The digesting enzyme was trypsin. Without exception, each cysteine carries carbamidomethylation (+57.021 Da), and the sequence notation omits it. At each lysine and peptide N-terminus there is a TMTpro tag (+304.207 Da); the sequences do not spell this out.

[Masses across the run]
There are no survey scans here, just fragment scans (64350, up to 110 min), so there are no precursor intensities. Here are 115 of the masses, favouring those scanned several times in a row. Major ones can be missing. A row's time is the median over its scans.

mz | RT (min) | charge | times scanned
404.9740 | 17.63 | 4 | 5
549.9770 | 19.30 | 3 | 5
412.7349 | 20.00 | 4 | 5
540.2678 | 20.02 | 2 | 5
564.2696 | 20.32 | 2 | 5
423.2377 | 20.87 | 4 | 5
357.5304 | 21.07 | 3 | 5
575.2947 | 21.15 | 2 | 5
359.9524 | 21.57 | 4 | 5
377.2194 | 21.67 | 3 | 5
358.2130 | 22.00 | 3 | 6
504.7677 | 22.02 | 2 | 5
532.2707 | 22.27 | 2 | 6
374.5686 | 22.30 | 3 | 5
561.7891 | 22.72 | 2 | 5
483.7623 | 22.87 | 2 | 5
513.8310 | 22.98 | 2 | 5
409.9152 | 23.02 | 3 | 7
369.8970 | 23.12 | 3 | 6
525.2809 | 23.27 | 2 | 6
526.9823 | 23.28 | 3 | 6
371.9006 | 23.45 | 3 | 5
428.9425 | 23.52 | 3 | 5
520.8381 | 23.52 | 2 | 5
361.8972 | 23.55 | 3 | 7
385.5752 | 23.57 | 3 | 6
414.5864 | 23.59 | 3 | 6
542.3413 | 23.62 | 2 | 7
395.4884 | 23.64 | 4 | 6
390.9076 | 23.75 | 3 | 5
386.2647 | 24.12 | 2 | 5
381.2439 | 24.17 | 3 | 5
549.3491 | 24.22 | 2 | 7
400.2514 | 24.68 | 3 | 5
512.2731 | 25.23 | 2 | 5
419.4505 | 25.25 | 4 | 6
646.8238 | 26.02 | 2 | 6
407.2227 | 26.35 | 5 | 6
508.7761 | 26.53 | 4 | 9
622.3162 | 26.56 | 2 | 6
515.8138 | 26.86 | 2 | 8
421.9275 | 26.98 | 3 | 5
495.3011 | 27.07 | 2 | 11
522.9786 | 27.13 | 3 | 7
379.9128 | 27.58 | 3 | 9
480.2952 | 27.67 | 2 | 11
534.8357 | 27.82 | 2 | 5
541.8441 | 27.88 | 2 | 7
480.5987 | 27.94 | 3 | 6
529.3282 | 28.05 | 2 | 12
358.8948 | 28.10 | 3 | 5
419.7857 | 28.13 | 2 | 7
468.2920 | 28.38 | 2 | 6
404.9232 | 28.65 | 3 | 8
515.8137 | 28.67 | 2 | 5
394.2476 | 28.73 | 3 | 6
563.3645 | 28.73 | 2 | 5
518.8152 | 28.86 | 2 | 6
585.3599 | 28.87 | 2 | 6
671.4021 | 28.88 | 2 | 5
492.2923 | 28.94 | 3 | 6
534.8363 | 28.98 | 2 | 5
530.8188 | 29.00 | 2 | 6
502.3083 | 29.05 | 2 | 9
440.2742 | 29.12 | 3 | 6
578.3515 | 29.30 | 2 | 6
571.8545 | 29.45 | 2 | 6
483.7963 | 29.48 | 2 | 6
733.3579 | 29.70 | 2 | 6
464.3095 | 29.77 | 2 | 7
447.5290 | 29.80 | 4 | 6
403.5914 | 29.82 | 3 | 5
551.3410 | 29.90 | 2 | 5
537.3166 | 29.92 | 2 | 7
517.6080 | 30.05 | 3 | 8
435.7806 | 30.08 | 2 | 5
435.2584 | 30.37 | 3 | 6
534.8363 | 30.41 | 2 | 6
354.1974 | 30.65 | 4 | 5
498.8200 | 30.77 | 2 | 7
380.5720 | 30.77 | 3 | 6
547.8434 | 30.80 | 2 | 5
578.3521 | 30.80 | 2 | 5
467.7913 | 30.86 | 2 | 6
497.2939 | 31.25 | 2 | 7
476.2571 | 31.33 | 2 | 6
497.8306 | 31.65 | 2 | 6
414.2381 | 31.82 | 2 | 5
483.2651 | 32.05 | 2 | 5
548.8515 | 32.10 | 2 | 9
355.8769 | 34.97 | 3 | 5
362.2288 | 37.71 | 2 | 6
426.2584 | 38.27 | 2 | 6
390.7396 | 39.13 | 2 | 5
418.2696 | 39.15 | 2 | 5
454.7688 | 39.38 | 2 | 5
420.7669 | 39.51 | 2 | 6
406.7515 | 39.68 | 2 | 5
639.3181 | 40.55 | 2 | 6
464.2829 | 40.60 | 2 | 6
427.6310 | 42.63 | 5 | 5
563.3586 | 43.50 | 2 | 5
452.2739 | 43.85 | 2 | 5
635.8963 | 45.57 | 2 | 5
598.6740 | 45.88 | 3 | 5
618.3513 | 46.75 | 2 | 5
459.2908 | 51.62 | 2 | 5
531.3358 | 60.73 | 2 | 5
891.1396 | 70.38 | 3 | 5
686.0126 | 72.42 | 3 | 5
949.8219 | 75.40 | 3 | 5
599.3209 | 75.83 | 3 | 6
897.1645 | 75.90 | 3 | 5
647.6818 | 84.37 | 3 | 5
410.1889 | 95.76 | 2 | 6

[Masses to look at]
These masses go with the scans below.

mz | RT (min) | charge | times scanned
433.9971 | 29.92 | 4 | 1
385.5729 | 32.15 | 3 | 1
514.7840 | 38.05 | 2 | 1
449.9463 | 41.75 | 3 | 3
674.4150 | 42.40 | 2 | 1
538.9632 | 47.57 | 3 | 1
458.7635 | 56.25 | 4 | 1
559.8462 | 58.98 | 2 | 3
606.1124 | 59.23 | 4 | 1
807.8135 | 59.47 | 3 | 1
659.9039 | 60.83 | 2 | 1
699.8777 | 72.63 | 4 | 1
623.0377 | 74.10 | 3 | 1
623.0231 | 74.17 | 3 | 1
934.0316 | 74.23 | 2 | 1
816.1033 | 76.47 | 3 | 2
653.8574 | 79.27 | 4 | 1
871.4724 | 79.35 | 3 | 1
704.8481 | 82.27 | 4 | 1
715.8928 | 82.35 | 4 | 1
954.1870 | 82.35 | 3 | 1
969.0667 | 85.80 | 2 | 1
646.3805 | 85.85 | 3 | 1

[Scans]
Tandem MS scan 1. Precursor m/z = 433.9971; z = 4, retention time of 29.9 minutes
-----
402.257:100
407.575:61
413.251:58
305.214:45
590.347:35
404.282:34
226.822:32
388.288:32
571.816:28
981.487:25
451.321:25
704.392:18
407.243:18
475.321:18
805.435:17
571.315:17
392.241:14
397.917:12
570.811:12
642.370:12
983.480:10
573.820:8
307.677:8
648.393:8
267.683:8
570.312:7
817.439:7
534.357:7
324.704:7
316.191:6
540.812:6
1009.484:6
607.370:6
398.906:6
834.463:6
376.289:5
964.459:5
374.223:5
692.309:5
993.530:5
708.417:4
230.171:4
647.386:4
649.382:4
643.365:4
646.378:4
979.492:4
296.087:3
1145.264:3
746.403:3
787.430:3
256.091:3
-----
Hits: no confident match

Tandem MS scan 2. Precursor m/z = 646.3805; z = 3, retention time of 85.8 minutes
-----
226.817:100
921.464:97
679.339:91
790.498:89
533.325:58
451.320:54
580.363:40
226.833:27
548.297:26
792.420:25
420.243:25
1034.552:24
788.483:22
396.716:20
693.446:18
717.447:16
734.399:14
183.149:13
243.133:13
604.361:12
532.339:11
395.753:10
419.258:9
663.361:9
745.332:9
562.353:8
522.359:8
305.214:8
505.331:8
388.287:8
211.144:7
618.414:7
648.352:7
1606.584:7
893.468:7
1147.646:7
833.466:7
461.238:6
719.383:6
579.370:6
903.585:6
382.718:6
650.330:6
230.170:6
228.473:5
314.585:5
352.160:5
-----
Hits:
* DQMIEILPLEK (99%)
Peak labels:
  183.149 internal LP-CO
  211.144 internal LP
  243.133 internal IE
  305.214 tag ion
  395.753 y4 2+
  420.243 b1
  451.320 y1
  548.297 b2
  562.353 y2-H2O
  580.363 y2
  679.339 b3
  693.446 y3
  790.498 y4
  792.420 b4
  893.468 a5
  903.585 y5
  921.464 b5
  1034.552 b6
  1147.646 b7

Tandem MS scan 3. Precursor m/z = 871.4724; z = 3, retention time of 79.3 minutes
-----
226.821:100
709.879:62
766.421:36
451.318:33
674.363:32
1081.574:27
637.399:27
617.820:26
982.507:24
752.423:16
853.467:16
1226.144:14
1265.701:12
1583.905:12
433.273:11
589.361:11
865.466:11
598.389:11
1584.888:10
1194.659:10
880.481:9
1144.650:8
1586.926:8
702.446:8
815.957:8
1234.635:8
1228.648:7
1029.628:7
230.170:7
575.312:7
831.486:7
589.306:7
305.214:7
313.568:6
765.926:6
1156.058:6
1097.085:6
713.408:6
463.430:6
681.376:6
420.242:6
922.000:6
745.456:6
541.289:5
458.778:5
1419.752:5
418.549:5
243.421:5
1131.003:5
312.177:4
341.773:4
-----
Hits:
* DRESGGTGLGLAIVETAIQQHR (99%)
Peak labels:
  305.214 tag ion
  312.177 y2
  420.242 b1
  541.289 y9 2+
  589.306 b9 2+
  617.820 b10 2+
  674.363 b11 2+
  681.376 y5
  709.879 b12 2+
  752.423 y6
  766.421 b13 2+
  815.957 b14 2+
  853.467 y7
  865.466 prec-H2O 3+
  880.481 b15 2+
  922.000 b16-H2O 2+
  982.507 y8
  1081.574 y9
  1097.085 y21 2+
  1194.659 y10
  1234.635 b10
  1265.701 y11

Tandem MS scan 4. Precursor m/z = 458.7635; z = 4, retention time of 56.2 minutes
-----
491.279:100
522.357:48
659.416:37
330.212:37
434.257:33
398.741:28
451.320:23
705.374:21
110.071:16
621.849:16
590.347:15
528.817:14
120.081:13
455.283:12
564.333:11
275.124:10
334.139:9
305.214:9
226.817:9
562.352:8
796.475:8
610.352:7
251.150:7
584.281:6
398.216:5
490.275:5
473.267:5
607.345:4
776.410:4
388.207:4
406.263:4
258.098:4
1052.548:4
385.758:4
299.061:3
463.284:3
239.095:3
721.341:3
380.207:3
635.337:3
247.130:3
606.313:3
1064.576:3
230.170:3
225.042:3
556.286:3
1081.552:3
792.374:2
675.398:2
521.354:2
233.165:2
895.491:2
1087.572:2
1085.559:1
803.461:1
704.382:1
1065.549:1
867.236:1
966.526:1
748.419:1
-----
Hits:
* EGVDAFIHHAK (99%)
Peak labels:
  110.071 imm(H)
  120.081 imm(F)
  247.130 internal HH-CO
  251.150 internal IH
  275.124 internal HH
  305.214 tag ion
  330.212 y3 2+
  334.139 internal DAF
  388.207 internal IHH
  398.216 internal FIH
  398.741 y4 2+
  406.263 a1
  434.257 b1
  451.320 y1
  455.283 y5 2+
  463.284 a2
  473.267 b2-H2O
  491.279 b2
  522.357 y2
  528.817 y6 2+
  562.352 a3
  564.333 y7 2+
  590.347 b3
  621.849 y8 2+
  659.416 y3
  705.374 b4
  748.419 a5
  776.410 b5
  796.475 y4

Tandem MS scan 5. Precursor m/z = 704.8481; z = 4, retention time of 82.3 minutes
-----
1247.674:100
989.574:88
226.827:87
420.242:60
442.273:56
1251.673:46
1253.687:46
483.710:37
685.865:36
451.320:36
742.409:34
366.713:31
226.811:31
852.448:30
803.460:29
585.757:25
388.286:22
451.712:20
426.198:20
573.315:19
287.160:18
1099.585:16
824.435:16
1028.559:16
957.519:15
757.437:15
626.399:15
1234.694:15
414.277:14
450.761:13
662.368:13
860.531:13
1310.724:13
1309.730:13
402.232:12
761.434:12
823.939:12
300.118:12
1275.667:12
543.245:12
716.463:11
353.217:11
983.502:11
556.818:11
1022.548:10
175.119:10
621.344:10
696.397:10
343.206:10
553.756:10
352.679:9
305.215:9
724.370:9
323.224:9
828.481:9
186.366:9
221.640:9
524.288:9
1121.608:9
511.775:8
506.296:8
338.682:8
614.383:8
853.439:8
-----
Hits:
* HMMM[+15.9949]DFGYLEETFEAGKR (90%)
* HMM[+15.9949]MDFGYLEETFEAGKR (10%)
Peak labels (best match):
  175.119 y1
  221.640 b1 2+
  287.160 b2 2+
  305.215 tag ion
  352.679 b3 2+
  414.277 a1
  426.198 b4 2+
  442.273 b1
  483.710 b5 2+
  506.296 y6 2+
  556.818 y7 2+
  573.315 b2
  585.757 b7 2+
  621.344 y8 2+
  685.865 y9 2+
  742.409 y10 2+
  823.939 y11 2+
  824.435 y11 2+ 13C
  852.448 y12 2+
  983.502 y14 2+

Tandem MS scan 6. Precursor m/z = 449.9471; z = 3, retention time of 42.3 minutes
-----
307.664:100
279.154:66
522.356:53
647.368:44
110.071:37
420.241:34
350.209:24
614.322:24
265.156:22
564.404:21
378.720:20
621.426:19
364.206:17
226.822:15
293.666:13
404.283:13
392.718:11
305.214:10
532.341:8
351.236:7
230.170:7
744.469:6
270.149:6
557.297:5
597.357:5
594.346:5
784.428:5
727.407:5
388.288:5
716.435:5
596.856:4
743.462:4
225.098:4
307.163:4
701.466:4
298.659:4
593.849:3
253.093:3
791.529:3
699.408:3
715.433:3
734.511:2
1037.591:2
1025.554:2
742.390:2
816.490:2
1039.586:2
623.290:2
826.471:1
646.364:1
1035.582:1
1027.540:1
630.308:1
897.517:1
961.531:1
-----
Hits:
* DHGLVAK (99%)
Peak labels:
  110.071 imm(H)
  270.149 b2-H2O 2+
  279.154 b2 2+
  298.659 b3-H2O 2+
  305.214 tag ion
  307.664 b3 2+
  364.206 b4 2+
  420.241 b1
  522.356 y2
  557.297 b2
  614.322 b3
  621.426 y3
  699.408 a4
  727.407 b4
  734.511 y4
  791.529 y5
  826.471 b5
  897.517 b6

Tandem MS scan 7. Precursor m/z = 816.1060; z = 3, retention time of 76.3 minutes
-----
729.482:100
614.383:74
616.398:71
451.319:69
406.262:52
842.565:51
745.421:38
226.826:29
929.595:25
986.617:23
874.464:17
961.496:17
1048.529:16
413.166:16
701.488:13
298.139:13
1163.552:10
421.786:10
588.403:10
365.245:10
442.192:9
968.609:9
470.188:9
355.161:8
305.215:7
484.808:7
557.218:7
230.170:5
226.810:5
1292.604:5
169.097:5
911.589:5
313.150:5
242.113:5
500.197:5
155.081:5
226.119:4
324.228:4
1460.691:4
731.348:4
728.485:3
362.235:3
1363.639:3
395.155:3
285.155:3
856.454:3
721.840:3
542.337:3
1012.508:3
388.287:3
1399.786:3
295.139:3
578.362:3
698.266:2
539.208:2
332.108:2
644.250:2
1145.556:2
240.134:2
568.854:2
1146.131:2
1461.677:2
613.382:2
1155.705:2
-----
Hits:
* TPLIISGPAEDSSEMYK (99%)
Peak labels:
  155.081 internal GP
  169.097 internal PA
  226.119 internal GPA
  242.113 internal SGP
  298.139 internal PAE
  305.215 tag ion
  313.150 internal SGPA
  324.228 internal PLI
  332.108 internal EDS
  355.161 internal GPAE
  406.262 b1
  413.166 internal PAED
  451.319 y1
  500.197 internal PAEDS
  588.403 a3
  614.383 y2
  616.398 b3
  701.488 a4
  721.840 y10-H2O 2+
  729.482 b4
  745.421 y3
  842.565 b5
  856.454 y4-H2O
  874.464 y4
  911.589 b6-H2O
  929.595 b6
  961.496 y5
  968.609 b7-H2O
  986.617 b7
  1012.508 y16-NH3 2+
  1048.529 y6
  1163.552 y7
  1292.604 y8
  1363.639 y9
  1460.691 y10

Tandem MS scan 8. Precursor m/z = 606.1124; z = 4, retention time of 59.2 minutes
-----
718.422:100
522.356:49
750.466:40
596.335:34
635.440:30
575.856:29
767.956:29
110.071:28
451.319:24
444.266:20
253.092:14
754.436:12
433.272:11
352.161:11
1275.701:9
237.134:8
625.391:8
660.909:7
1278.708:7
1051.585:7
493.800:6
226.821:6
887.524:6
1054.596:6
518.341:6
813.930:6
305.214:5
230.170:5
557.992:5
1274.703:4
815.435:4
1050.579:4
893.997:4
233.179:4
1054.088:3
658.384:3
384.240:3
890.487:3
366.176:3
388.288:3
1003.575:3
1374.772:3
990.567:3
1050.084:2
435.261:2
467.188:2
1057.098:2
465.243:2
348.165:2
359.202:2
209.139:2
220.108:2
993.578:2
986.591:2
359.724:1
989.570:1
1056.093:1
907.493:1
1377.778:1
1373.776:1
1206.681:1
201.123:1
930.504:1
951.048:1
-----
Hits:
* QLGKDVADVHDIAK (99%)
Peak labels:
  110.071 imm(H)
  209.139 internal VH-CO
  237.134 internal VH
  253.092 internal HD
  305.214 tag ion
  352.161 internal DVH
  366.176 internal HDI
  433.272 b1
  435.261 y5-H2O 2+
  444.266 y5 2+
  451.319 y1
  465.243 internal VHDI
  467.188 internal DVHD
  493.800 y6 2+
  518.341 b4 2+
  522.356 y2
  557.992 b10 3+
  575.856 b5 2+
  596.335 b11 3+
  625.391 b6 2+
  635.440 y3
  660.909 b7 2+
  718.422 b8 2+
  750.466 y4
  767.956 b9 2+
  887.524 y5
  893.997 b11 2+
  986.591 y6

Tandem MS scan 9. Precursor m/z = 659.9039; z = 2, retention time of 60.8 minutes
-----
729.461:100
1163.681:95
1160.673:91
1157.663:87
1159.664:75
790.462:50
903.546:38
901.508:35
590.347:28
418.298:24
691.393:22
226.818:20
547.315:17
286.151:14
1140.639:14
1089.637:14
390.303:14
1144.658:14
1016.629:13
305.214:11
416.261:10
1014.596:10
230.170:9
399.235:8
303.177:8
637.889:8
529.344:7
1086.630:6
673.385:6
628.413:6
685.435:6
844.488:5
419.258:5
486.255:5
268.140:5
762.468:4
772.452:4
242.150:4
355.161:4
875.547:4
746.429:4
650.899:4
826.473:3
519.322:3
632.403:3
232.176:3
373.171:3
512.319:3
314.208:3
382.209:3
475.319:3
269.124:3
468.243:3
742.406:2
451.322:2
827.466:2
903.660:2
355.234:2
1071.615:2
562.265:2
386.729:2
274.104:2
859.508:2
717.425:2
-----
Hits:
* IGDTVIIQR (99%)
Peak labels:
  242.150 internal IQ
  274.104 internal GDT
  286.151 y2-NH3
  303.177 y2
  305.214 tag ion
  314.208 internal TVI
  355.234 internal IIQ
  373.171 internal GDTV
  390.303 a1
  399.235 y3-NH3
  416.261 y3
  418.298 b1
  475.319 b2
  512.319 y4-NH3
  529.344 y4
  590.347 b3
  628.413 y5
  650.899 prec-H2O 2+
  673.385 b4-H2O
  691.393 b4
  729.461 y6
  762.468 a5
  772.452 b5-H2O
  790.462 b5
  826.473 y7-H2O
  827.466 y7-NH3
  844.488 y7
  875.547 a6
  901.508 y8
  903.546 b6
  1016.629 b7

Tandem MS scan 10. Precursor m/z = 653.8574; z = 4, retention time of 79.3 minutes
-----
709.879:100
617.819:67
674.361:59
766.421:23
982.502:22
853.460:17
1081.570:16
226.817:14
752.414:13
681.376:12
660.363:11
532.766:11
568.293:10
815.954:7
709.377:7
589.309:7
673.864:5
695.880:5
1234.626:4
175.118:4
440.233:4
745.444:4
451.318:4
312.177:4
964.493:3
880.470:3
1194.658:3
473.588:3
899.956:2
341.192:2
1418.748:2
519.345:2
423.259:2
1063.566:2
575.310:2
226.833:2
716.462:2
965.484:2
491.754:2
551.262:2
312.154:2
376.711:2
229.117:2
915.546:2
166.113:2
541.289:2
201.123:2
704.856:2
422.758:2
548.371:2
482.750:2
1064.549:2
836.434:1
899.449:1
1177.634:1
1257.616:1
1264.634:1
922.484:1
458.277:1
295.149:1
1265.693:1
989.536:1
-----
Same neutral mass as scan 3, at another charge and at about the same time. The peaks in common include that scan's y5, y6, y7, y8, y9, y9 2+, y10 and y11.
Hits:
* DRESGGTGLGLAIVETAIQQHR (99%)
Peak labels:
  175.118 y1
  201.123 internal VE-CO
  229.117 internal VE
  295.149 y2-NH3
  312.177 y2
  341.192 y5 2+
  376.711 y6 2+
  440.233 y3
  482.750 y8-H2O 2+
  491.754 y8 2+
  532.766 b8 2+
  541.289 y9 2+
  551.262 y4-NH3
  568.293 y4
  589.309 b9 2+
  617.819 b10 2+
  674.361 b11 2+
  681.376 y5
  709.879 b12 2+
  752.414 y6
  766.421 b13 2+
  815.954 b14 2+
  836.434 y7-NH3
  853.460 y7
  880.470 b15 2+
  922.484 b16-NH3 2+
  964.493 y8-H2O
  965.484 y8-NH3
  982.502 y8
  1063.566 y9-H2O
  1081.570 y9
  1194.658 y10
  1234.626 b10
  1265.693 y11
  1418.748 b12

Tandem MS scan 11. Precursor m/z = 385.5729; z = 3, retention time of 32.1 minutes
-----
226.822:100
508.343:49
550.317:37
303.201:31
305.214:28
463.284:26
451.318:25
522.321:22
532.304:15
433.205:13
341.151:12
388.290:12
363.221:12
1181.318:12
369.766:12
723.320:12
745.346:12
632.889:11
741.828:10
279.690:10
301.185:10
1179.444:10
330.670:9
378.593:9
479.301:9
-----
Hits: not identified

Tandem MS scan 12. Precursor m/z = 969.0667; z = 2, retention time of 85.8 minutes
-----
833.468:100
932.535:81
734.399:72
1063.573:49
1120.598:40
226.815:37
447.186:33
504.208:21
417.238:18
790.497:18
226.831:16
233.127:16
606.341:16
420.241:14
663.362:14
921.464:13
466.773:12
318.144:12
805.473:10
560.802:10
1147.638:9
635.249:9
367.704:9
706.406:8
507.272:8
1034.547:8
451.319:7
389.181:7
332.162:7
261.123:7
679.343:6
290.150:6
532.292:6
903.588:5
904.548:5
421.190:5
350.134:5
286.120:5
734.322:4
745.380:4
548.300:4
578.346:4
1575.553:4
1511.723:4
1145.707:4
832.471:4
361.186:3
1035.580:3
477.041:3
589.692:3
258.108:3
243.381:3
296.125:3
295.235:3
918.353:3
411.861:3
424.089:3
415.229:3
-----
The same neutral mass as scan 2, at another charge and at about the same time. The peaks in common include that scan's b2, b3, b5, b6, b7, y1, y4 and y5.
Hits:
* DQMIEILPLEK (90%)
Peak labels:
  420.241 b1
  451.319 y1
  548.300 b2
  679.343 b3
  790.497 y4
  903.588 y5
  921.464 b5
  1034.547 b6
  1145.707 y7
  1147.638 b7

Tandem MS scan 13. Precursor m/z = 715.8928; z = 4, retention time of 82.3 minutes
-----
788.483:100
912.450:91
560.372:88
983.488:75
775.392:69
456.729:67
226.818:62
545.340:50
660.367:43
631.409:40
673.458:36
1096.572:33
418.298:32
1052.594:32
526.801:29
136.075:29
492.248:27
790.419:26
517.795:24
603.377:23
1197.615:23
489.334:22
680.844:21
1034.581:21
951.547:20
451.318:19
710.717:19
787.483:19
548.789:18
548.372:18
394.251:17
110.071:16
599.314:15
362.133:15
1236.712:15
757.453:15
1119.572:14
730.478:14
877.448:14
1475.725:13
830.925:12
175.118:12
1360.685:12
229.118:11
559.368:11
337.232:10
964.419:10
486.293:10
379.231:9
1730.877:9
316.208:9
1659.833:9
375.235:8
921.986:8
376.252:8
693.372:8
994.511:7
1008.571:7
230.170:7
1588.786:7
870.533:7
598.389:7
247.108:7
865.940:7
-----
Hits:
* AIAAVGAENIATNQIELSPYLQNR (90%)
Peak labels:
  136.075 imm(Y)
  175.118 y1
  376.252 b1
  489.334 b2
  560.372 b3
  631.409 b4
  693.372 y5
  730.478 b5
  790.419 y6
  877.448 y7
  1119.572 y9
Another precursor seems to contribute: IAAIDYTLAHDDGISLR, charge 3, m/z 716.72; its peaks: y3 375.235, y5 545.340, y6 660.367, b4 673.458, y7 775.392, b5 788.483, y8 912.450, b6 951.547, y9 983.488, b7 1052.594, y10 1096.572, y11 1197.615, b9 1236.712, y12 1360.685, y14 1588.786, y15 1659.833, y16 1730.877

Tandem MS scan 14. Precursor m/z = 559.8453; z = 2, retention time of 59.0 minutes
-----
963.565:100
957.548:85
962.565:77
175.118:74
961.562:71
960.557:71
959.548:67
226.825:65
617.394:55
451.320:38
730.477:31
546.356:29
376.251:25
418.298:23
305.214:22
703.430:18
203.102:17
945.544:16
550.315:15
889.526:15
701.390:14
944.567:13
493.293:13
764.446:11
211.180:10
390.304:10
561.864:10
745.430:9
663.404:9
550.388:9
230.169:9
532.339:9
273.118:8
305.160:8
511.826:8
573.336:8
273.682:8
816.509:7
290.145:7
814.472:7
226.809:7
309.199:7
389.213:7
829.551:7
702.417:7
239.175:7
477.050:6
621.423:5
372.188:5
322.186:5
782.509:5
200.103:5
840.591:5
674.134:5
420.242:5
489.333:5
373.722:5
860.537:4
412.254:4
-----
Hits:
* IQAIVDR (99%)
Peak labels:
  175.118 y1
  273.118 y2-NH3
  290.145 y2
  305.214 tag ion
  372.188 y3-NH3
  389.213 y3
  390.304 a1
  412.254 internal QAIV
  418.298 b1
  546.356 b2
  573.336 y5
  617.394 b3
  701.390 y6
  730.477 b4
  829.551 b5
  944.567 b6

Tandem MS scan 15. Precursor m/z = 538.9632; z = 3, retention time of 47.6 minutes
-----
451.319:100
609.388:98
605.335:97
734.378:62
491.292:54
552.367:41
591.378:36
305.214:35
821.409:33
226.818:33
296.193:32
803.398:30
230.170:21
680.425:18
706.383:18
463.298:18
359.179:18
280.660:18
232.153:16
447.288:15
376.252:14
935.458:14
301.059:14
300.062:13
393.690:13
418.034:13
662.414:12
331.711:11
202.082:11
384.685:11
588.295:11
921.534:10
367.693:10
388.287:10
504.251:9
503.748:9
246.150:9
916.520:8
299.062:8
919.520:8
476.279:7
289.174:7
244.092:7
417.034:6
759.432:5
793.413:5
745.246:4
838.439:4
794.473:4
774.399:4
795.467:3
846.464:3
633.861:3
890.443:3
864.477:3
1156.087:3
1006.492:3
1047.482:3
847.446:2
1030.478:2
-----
Hits:
* WNESNAGTK (99%)
Peak labels:
  202.082 internal SN
  244.092 internal NE
  296.193 y3-H2O 2+
  305.214 tag ion
  331.711 y4-H2O 2+
  451.319 y1
  463.298 a1
  491.292 b1
  552.367 y2
  591.378 y3-H2O
  605.335 b2
  609.388 y3
  662.414 y4-H2O
  680.425 y4
  706.383 a3
  734.378 b3
  793.413 a4
  794.473 y5
  803.398 b4-H2O
  821.409 b4
  864.477 y6-NH3
  935.458 b5
  1006.492 b6

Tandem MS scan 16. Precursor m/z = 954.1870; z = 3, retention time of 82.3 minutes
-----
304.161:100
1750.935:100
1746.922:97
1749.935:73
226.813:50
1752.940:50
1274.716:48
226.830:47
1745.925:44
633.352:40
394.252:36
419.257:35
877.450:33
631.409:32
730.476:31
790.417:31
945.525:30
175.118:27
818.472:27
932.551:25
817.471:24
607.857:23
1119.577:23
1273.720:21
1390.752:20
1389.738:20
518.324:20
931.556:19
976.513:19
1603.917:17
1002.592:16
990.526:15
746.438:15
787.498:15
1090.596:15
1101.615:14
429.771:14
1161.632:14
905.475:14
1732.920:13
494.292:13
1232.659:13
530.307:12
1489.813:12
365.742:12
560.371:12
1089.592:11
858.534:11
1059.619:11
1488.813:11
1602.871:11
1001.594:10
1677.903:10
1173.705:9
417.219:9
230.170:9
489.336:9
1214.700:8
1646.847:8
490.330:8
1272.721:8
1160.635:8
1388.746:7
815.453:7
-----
The same neutral mass as scan 13, in a different charge state and at about the same time. The peaks in common include scan 13's b2, b3, b4, b5, y1, y6, y7 and y9.
Hits:
* AIAAVGAENIATNQIELSPYLQNR (99%)
Peak labels:
  175.118 y1
  417.219 y3
  489.336 b2
  530.307 y4
  560.371 b3
  631.409 b4
  730.476 b5
  787.498 b6
  790.417 y6
  858.534 b7
  877.450 y7
  990.526 y8
  1101.615 b9
  1119.577 y9
  1214.700 b10
  1232.659 y10
  1646.847 y14
Another precursor seems to contribute: NVDLALAGITITDER, charge 2, m/z 953.03; its peaks: y2 304.161, b2 518.324, b3 633.352, b4 746.438, b5 817.471, b7 1001.594

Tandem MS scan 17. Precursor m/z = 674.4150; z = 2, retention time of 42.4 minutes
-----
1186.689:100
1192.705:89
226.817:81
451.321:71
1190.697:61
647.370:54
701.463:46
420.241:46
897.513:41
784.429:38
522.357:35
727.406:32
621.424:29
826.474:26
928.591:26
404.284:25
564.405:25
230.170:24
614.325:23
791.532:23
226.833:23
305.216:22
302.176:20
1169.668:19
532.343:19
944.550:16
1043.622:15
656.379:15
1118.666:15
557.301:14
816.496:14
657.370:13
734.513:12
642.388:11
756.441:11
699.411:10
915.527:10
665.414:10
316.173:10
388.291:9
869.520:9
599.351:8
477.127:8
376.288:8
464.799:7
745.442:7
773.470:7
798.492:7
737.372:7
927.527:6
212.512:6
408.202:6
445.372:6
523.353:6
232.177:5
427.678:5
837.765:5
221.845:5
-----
The same neutral mass as scan 6, in a different charge state and at about the same time. The peaks in common include that scan's b3, b4, b5, b6, y2, y3, y4 and y5.
Hits:
* DHGLVAK (99%)
Peak labels:
  305.216 tag ion
  420.241 b1
  451.321 y1
  464.799 y6 2+
  522.357 y2
  557.301 b2
  614.325 b3
  621.424 y3
  665.414 prec-H2O 2+
  699.411 a4
  727.406 b4
  734.513 y4
  791.532 y5
  826.474 b5
  869.520 a6
  897.513 b6
  928.591 y6

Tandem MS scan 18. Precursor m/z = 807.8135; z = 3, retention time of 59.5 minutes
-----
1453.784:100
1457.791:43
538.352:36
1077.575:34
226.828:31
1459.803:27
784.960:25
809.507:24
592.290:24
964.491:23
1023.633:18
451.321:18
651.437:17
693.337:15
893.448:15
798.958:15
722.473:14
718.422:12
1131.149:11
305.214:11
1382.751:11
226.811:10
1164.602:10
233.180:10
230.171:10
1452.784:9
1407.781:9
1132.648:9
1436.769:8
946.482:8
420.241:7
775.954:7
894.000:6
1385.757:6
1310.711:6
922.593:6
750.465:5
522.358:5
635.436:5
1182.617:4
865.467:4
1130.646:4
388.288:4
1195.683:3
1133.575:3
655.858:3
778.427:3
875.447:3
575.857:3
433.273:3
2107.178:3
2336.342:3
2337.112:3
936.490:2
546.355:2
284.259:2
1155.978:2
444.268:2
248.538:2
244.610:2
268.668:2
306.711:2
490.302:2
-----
The same neutral mass as scan 8, in a different charge state and at about the same time. Shared peaks include that scan's b5 2+, b8 2+, b11 2+, y1, y2, y3, y4 and y5 2+.
Hits:
* QLGKDVADVHDIAK (90%)
Peak labels:
  305.214 tag ion
  433.273 b1
  444.268 y5 2+
  451.321 y1
  522.358 y2
  546.355 b2
  575.857 b5 2+
  635.436 y3
  718.422 b8 2+
  750.465 y4
  894.000 b11 2+

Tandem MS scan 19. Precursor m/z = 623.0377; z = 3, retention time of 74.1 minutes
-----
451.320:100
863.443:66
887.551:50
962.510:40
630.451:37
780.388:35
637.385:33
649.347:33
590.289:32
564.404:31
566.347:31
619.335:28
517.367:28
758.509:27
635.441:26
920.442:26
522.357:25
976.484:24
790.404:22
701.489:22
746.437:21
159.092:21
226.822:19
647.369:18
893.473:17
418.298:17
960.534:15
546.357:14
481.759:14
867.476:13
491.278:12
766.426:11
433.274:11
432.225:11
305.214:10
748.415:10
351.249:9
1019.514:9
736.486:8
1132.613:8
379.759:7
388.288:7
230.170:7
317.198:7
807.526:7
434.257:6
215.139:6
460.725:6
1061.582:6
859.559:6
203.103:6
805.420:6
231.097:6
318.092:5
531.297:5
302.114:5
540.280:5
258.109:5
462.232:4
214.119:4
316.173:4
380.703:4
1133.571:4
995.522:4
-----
Hits:
* IVIAGEITEADK (99%)
Peak labels:
  258.109 internal AGE
  305.214 tag ion
  418.298 b1
  451.320 y1
  517.367 b2
  566.347 y2
  619.335 y9 2+
  630.451 b3
  637.385 y3
  701.489 b4
  748.415 y4-H2O
  758.509 b5
  766.426 y4
  859.559 a6
  867.476 y5
  887.551 b6
Another precursor seems to contribute: ADQWDVNVALK, charge 3, m/z 623.02; its peaks: b2 491.278, y2 564.404, y3 635.441, b4 805.420, b5 920.442, b6 1019.514

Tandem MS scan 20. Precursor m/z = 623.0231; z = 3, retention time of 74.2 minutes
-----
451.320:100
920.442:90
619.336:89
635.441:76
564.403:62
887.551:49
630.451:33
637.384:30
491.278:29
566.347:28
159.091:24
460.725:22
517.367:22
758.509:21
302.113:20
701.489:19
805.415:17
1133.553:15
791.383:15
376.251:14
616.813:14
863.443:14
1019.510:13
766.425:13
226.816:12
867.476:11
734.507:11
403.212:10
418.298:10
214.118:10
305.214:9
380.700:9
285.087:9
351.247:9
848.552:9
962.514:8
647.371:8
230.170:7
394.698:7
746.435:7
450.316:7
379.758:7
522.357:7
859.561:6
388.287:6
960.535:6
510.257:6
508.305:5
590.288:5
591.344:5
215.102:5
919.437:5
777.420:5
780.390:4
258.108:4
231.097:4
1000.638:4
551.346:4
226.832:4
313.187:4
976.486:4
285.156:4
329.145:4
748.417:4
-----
Hits:
* ADQWDVNVALK (99%)
Peak labels:
  159.091 imm(W)
  214.118 internal VN
  215.102 internal DV
  285.156 internal NVA
  302.113 internal WD
  305.214 tag ion
  313.187 internal VNV
  329.145 internal DVN
  376.251 b1
  451.320 y1
  491.278 b2
  564.403 y2
  591.344 a3
  619.336 b3
  635.441 y3
  734.507 y4
  777.420 a4
  805.415 b4
  848.552 y5
  920.442 b5
  1019.510 b6
  1133.553 b7
Another precursor seems to contribute: IVIAGEITEADK, charge 3, m/z 623.04; its peaks: b2 517.367, y2 566.347, b3 630.451, y3 637.384, b4 701.489, b5 758.509, y4 766.425, y5 867.476, b6 887.551, b7 1000.638

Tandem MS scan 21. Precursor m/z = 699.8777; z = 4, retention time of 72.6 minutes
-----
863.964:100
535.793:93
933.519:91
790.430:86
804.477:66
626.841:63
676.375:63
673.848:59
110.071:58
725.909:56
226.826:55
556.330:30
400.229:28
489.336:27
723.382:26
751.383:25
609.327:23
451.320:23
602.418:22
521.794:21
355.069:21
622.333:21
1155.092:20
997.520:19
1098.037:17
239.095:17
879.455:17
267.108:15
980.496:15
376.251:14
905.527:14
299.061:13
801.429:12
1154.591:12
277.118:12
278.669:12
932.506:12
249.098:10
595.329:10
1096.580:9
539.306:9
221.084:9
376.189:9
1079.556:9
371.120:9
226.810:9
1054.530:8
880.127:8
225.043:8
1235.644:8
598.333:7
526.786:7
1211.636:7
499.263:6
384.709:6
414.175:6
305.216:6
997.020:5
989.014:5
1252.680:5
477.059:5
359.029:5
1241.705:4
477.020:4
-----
Hits:
* ALLSDEHFEVVGVVTQPDRPAGR (99%)
Peak labels:
  110.071 imm(H)
  249.098 internal EH-H2O
  267.108 internal EH
  277.118 internal FE
  278.669 y5 2+
  305.216 tag ion
  376.189 internal FEV
  376.251 b1
  384.709 y7 2+
  400.229 y4
  414.175 internal EHF
  489.336 b2
  499.263 y9 2+
  526.786 b7-H2O 2+
  535.793 b7 2+
  539.306 y5-NH3
  556.330 y5
  598.333 y11 2+
  602.418 b3
  609.327 b8 2+
  626.841 y12 2+
  673.848 b9 2+
  676.375 y13 2+
  723.382 b10 2+
  725.909 y14 2+
  751.383 y7-NH3
  790.430 y15 2+
  801.429 b12 2+
  804.477 b5
  863.964 y16 2+
  905.527 a6
  933.519 b6
  980.496 y9-NH3
  997.020 y18 2+
  997.520 y9
  1054.530 y19 2+
  1079.556 y10-NH3
  1096.580 y10
  1098.037 y20 2+
  1154.591 y21 2+
  1155.092 y21 2+ 13C
  1235.644 y12-NH3
  1252.680 y12

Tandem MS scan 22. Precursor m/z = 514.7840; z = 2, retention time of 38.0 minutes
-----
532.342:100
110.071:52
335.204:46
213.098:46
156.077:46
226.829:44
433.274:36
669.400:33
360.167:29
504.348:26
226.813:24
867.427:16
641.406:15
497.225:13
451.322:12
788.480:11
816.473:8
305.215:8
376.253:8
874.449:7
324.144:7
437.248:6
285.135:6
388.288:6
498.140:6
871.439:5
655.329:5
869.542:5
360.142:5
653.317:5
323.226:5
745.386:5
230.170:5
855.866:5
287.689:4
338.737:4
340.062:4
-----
Hits:
* AGVHFGH (99%)
Peak labels:
  110.071 imm(H)
  156.077 y1
  213.098 y2
  285.135 internal HF
  305.215 tag ion
  335.204 b4 2+
  360.167 y3
  376.253 b1
  433.274 b2
  437.248 b6 2+
  497.225 y4
  504.348 a3
  532.342 b3
  641.406 a4
  653.317 y6
  669.400 b4
  788.480 a5
  816.473 b5

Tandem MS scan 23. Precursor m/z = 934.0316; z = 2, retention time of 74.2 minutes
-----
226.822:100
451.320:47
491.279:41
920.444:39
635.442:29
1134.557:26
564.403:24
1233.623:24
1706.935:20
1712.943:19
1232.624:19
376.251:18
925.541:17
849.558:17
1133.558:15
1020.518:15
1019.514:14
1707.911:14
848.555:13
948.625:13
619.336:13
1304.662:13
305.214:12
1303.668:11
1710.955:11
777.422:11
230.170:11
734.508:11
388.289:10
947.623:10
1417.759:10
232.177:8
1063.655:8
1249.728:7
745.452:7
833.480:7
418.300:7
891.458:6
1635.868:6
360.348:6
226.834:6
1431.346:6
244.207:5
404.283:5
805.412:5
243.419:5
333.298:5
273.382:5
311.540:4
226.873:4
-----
The same neutral mass as scan 20, at another charge and at about the same time. Recurring here: that scan's b5, b6, b7, y1, y2, y3, y4 and y5.
Hits:
* ADQWDVNVALK (99%)
Peak labels:
  305.214 tag ion
  376.251 b1
  451.320 y1
  491.279 b2
  564.403 y2
  619.336 b3
  635.442 y3
  734.508 y4
  777.422 a4
  805.412 b4
  848.555 y5
  920.444 b5
  947.623 y6
  1019.514 b6
  1020.518 b6 13C
  1133.558 b7
  1232.624 b8
  1233.623 b8 13C
  1303.668 b9
  1304.662 b9 13C

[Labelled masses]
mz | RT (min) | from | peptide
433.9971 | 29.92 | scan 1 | unknown
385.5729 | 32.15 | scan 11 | unknown
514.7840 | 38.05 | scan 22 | AGVHFGH
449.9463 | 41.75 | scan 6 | DHGLVAK
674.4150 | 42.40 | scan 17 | DHGLVAK
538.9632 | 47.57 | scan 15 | WNESNAGTK
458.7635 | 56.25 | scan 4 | EGVDAFIHHAK
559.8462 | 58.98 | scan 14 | IQAIVDR
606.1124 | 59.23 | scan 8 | QLGKDVADVHDIAK
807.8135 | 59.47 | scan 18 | QLGKDVADVHDIAK
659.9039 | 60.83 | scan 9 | IGDTVIIQR
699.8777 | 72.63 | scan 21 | ALLSDEHFEVVGVVTQPDRPAGR
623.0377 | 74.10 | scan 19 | IVIAGEITEADK
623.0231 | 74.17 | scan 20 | ADQWDVNVALK
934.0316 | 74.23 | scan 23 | ADQWDVNVALK
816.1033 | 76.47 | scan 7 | TPLIISGPAEDSSEMYK
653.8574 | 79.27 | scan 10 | DRESGGTGLGLAIVETAIQQHR
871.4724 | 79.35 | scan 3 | DRESGGTGLGLAIVETAIQQHR
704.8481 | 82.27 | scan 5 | HMMM[+15.9949]DFGYLEETFEAGKR (site uncertain)
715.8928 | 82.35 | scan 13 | AIAAVGAENIATNQIELSPYLQNR
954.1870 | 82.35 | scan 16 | AIAAVGAENIATNQIELSPYLQNR
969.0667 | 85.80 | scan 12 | DQMIEILPLEK
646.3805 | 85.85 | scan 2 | DQMIEILPLEK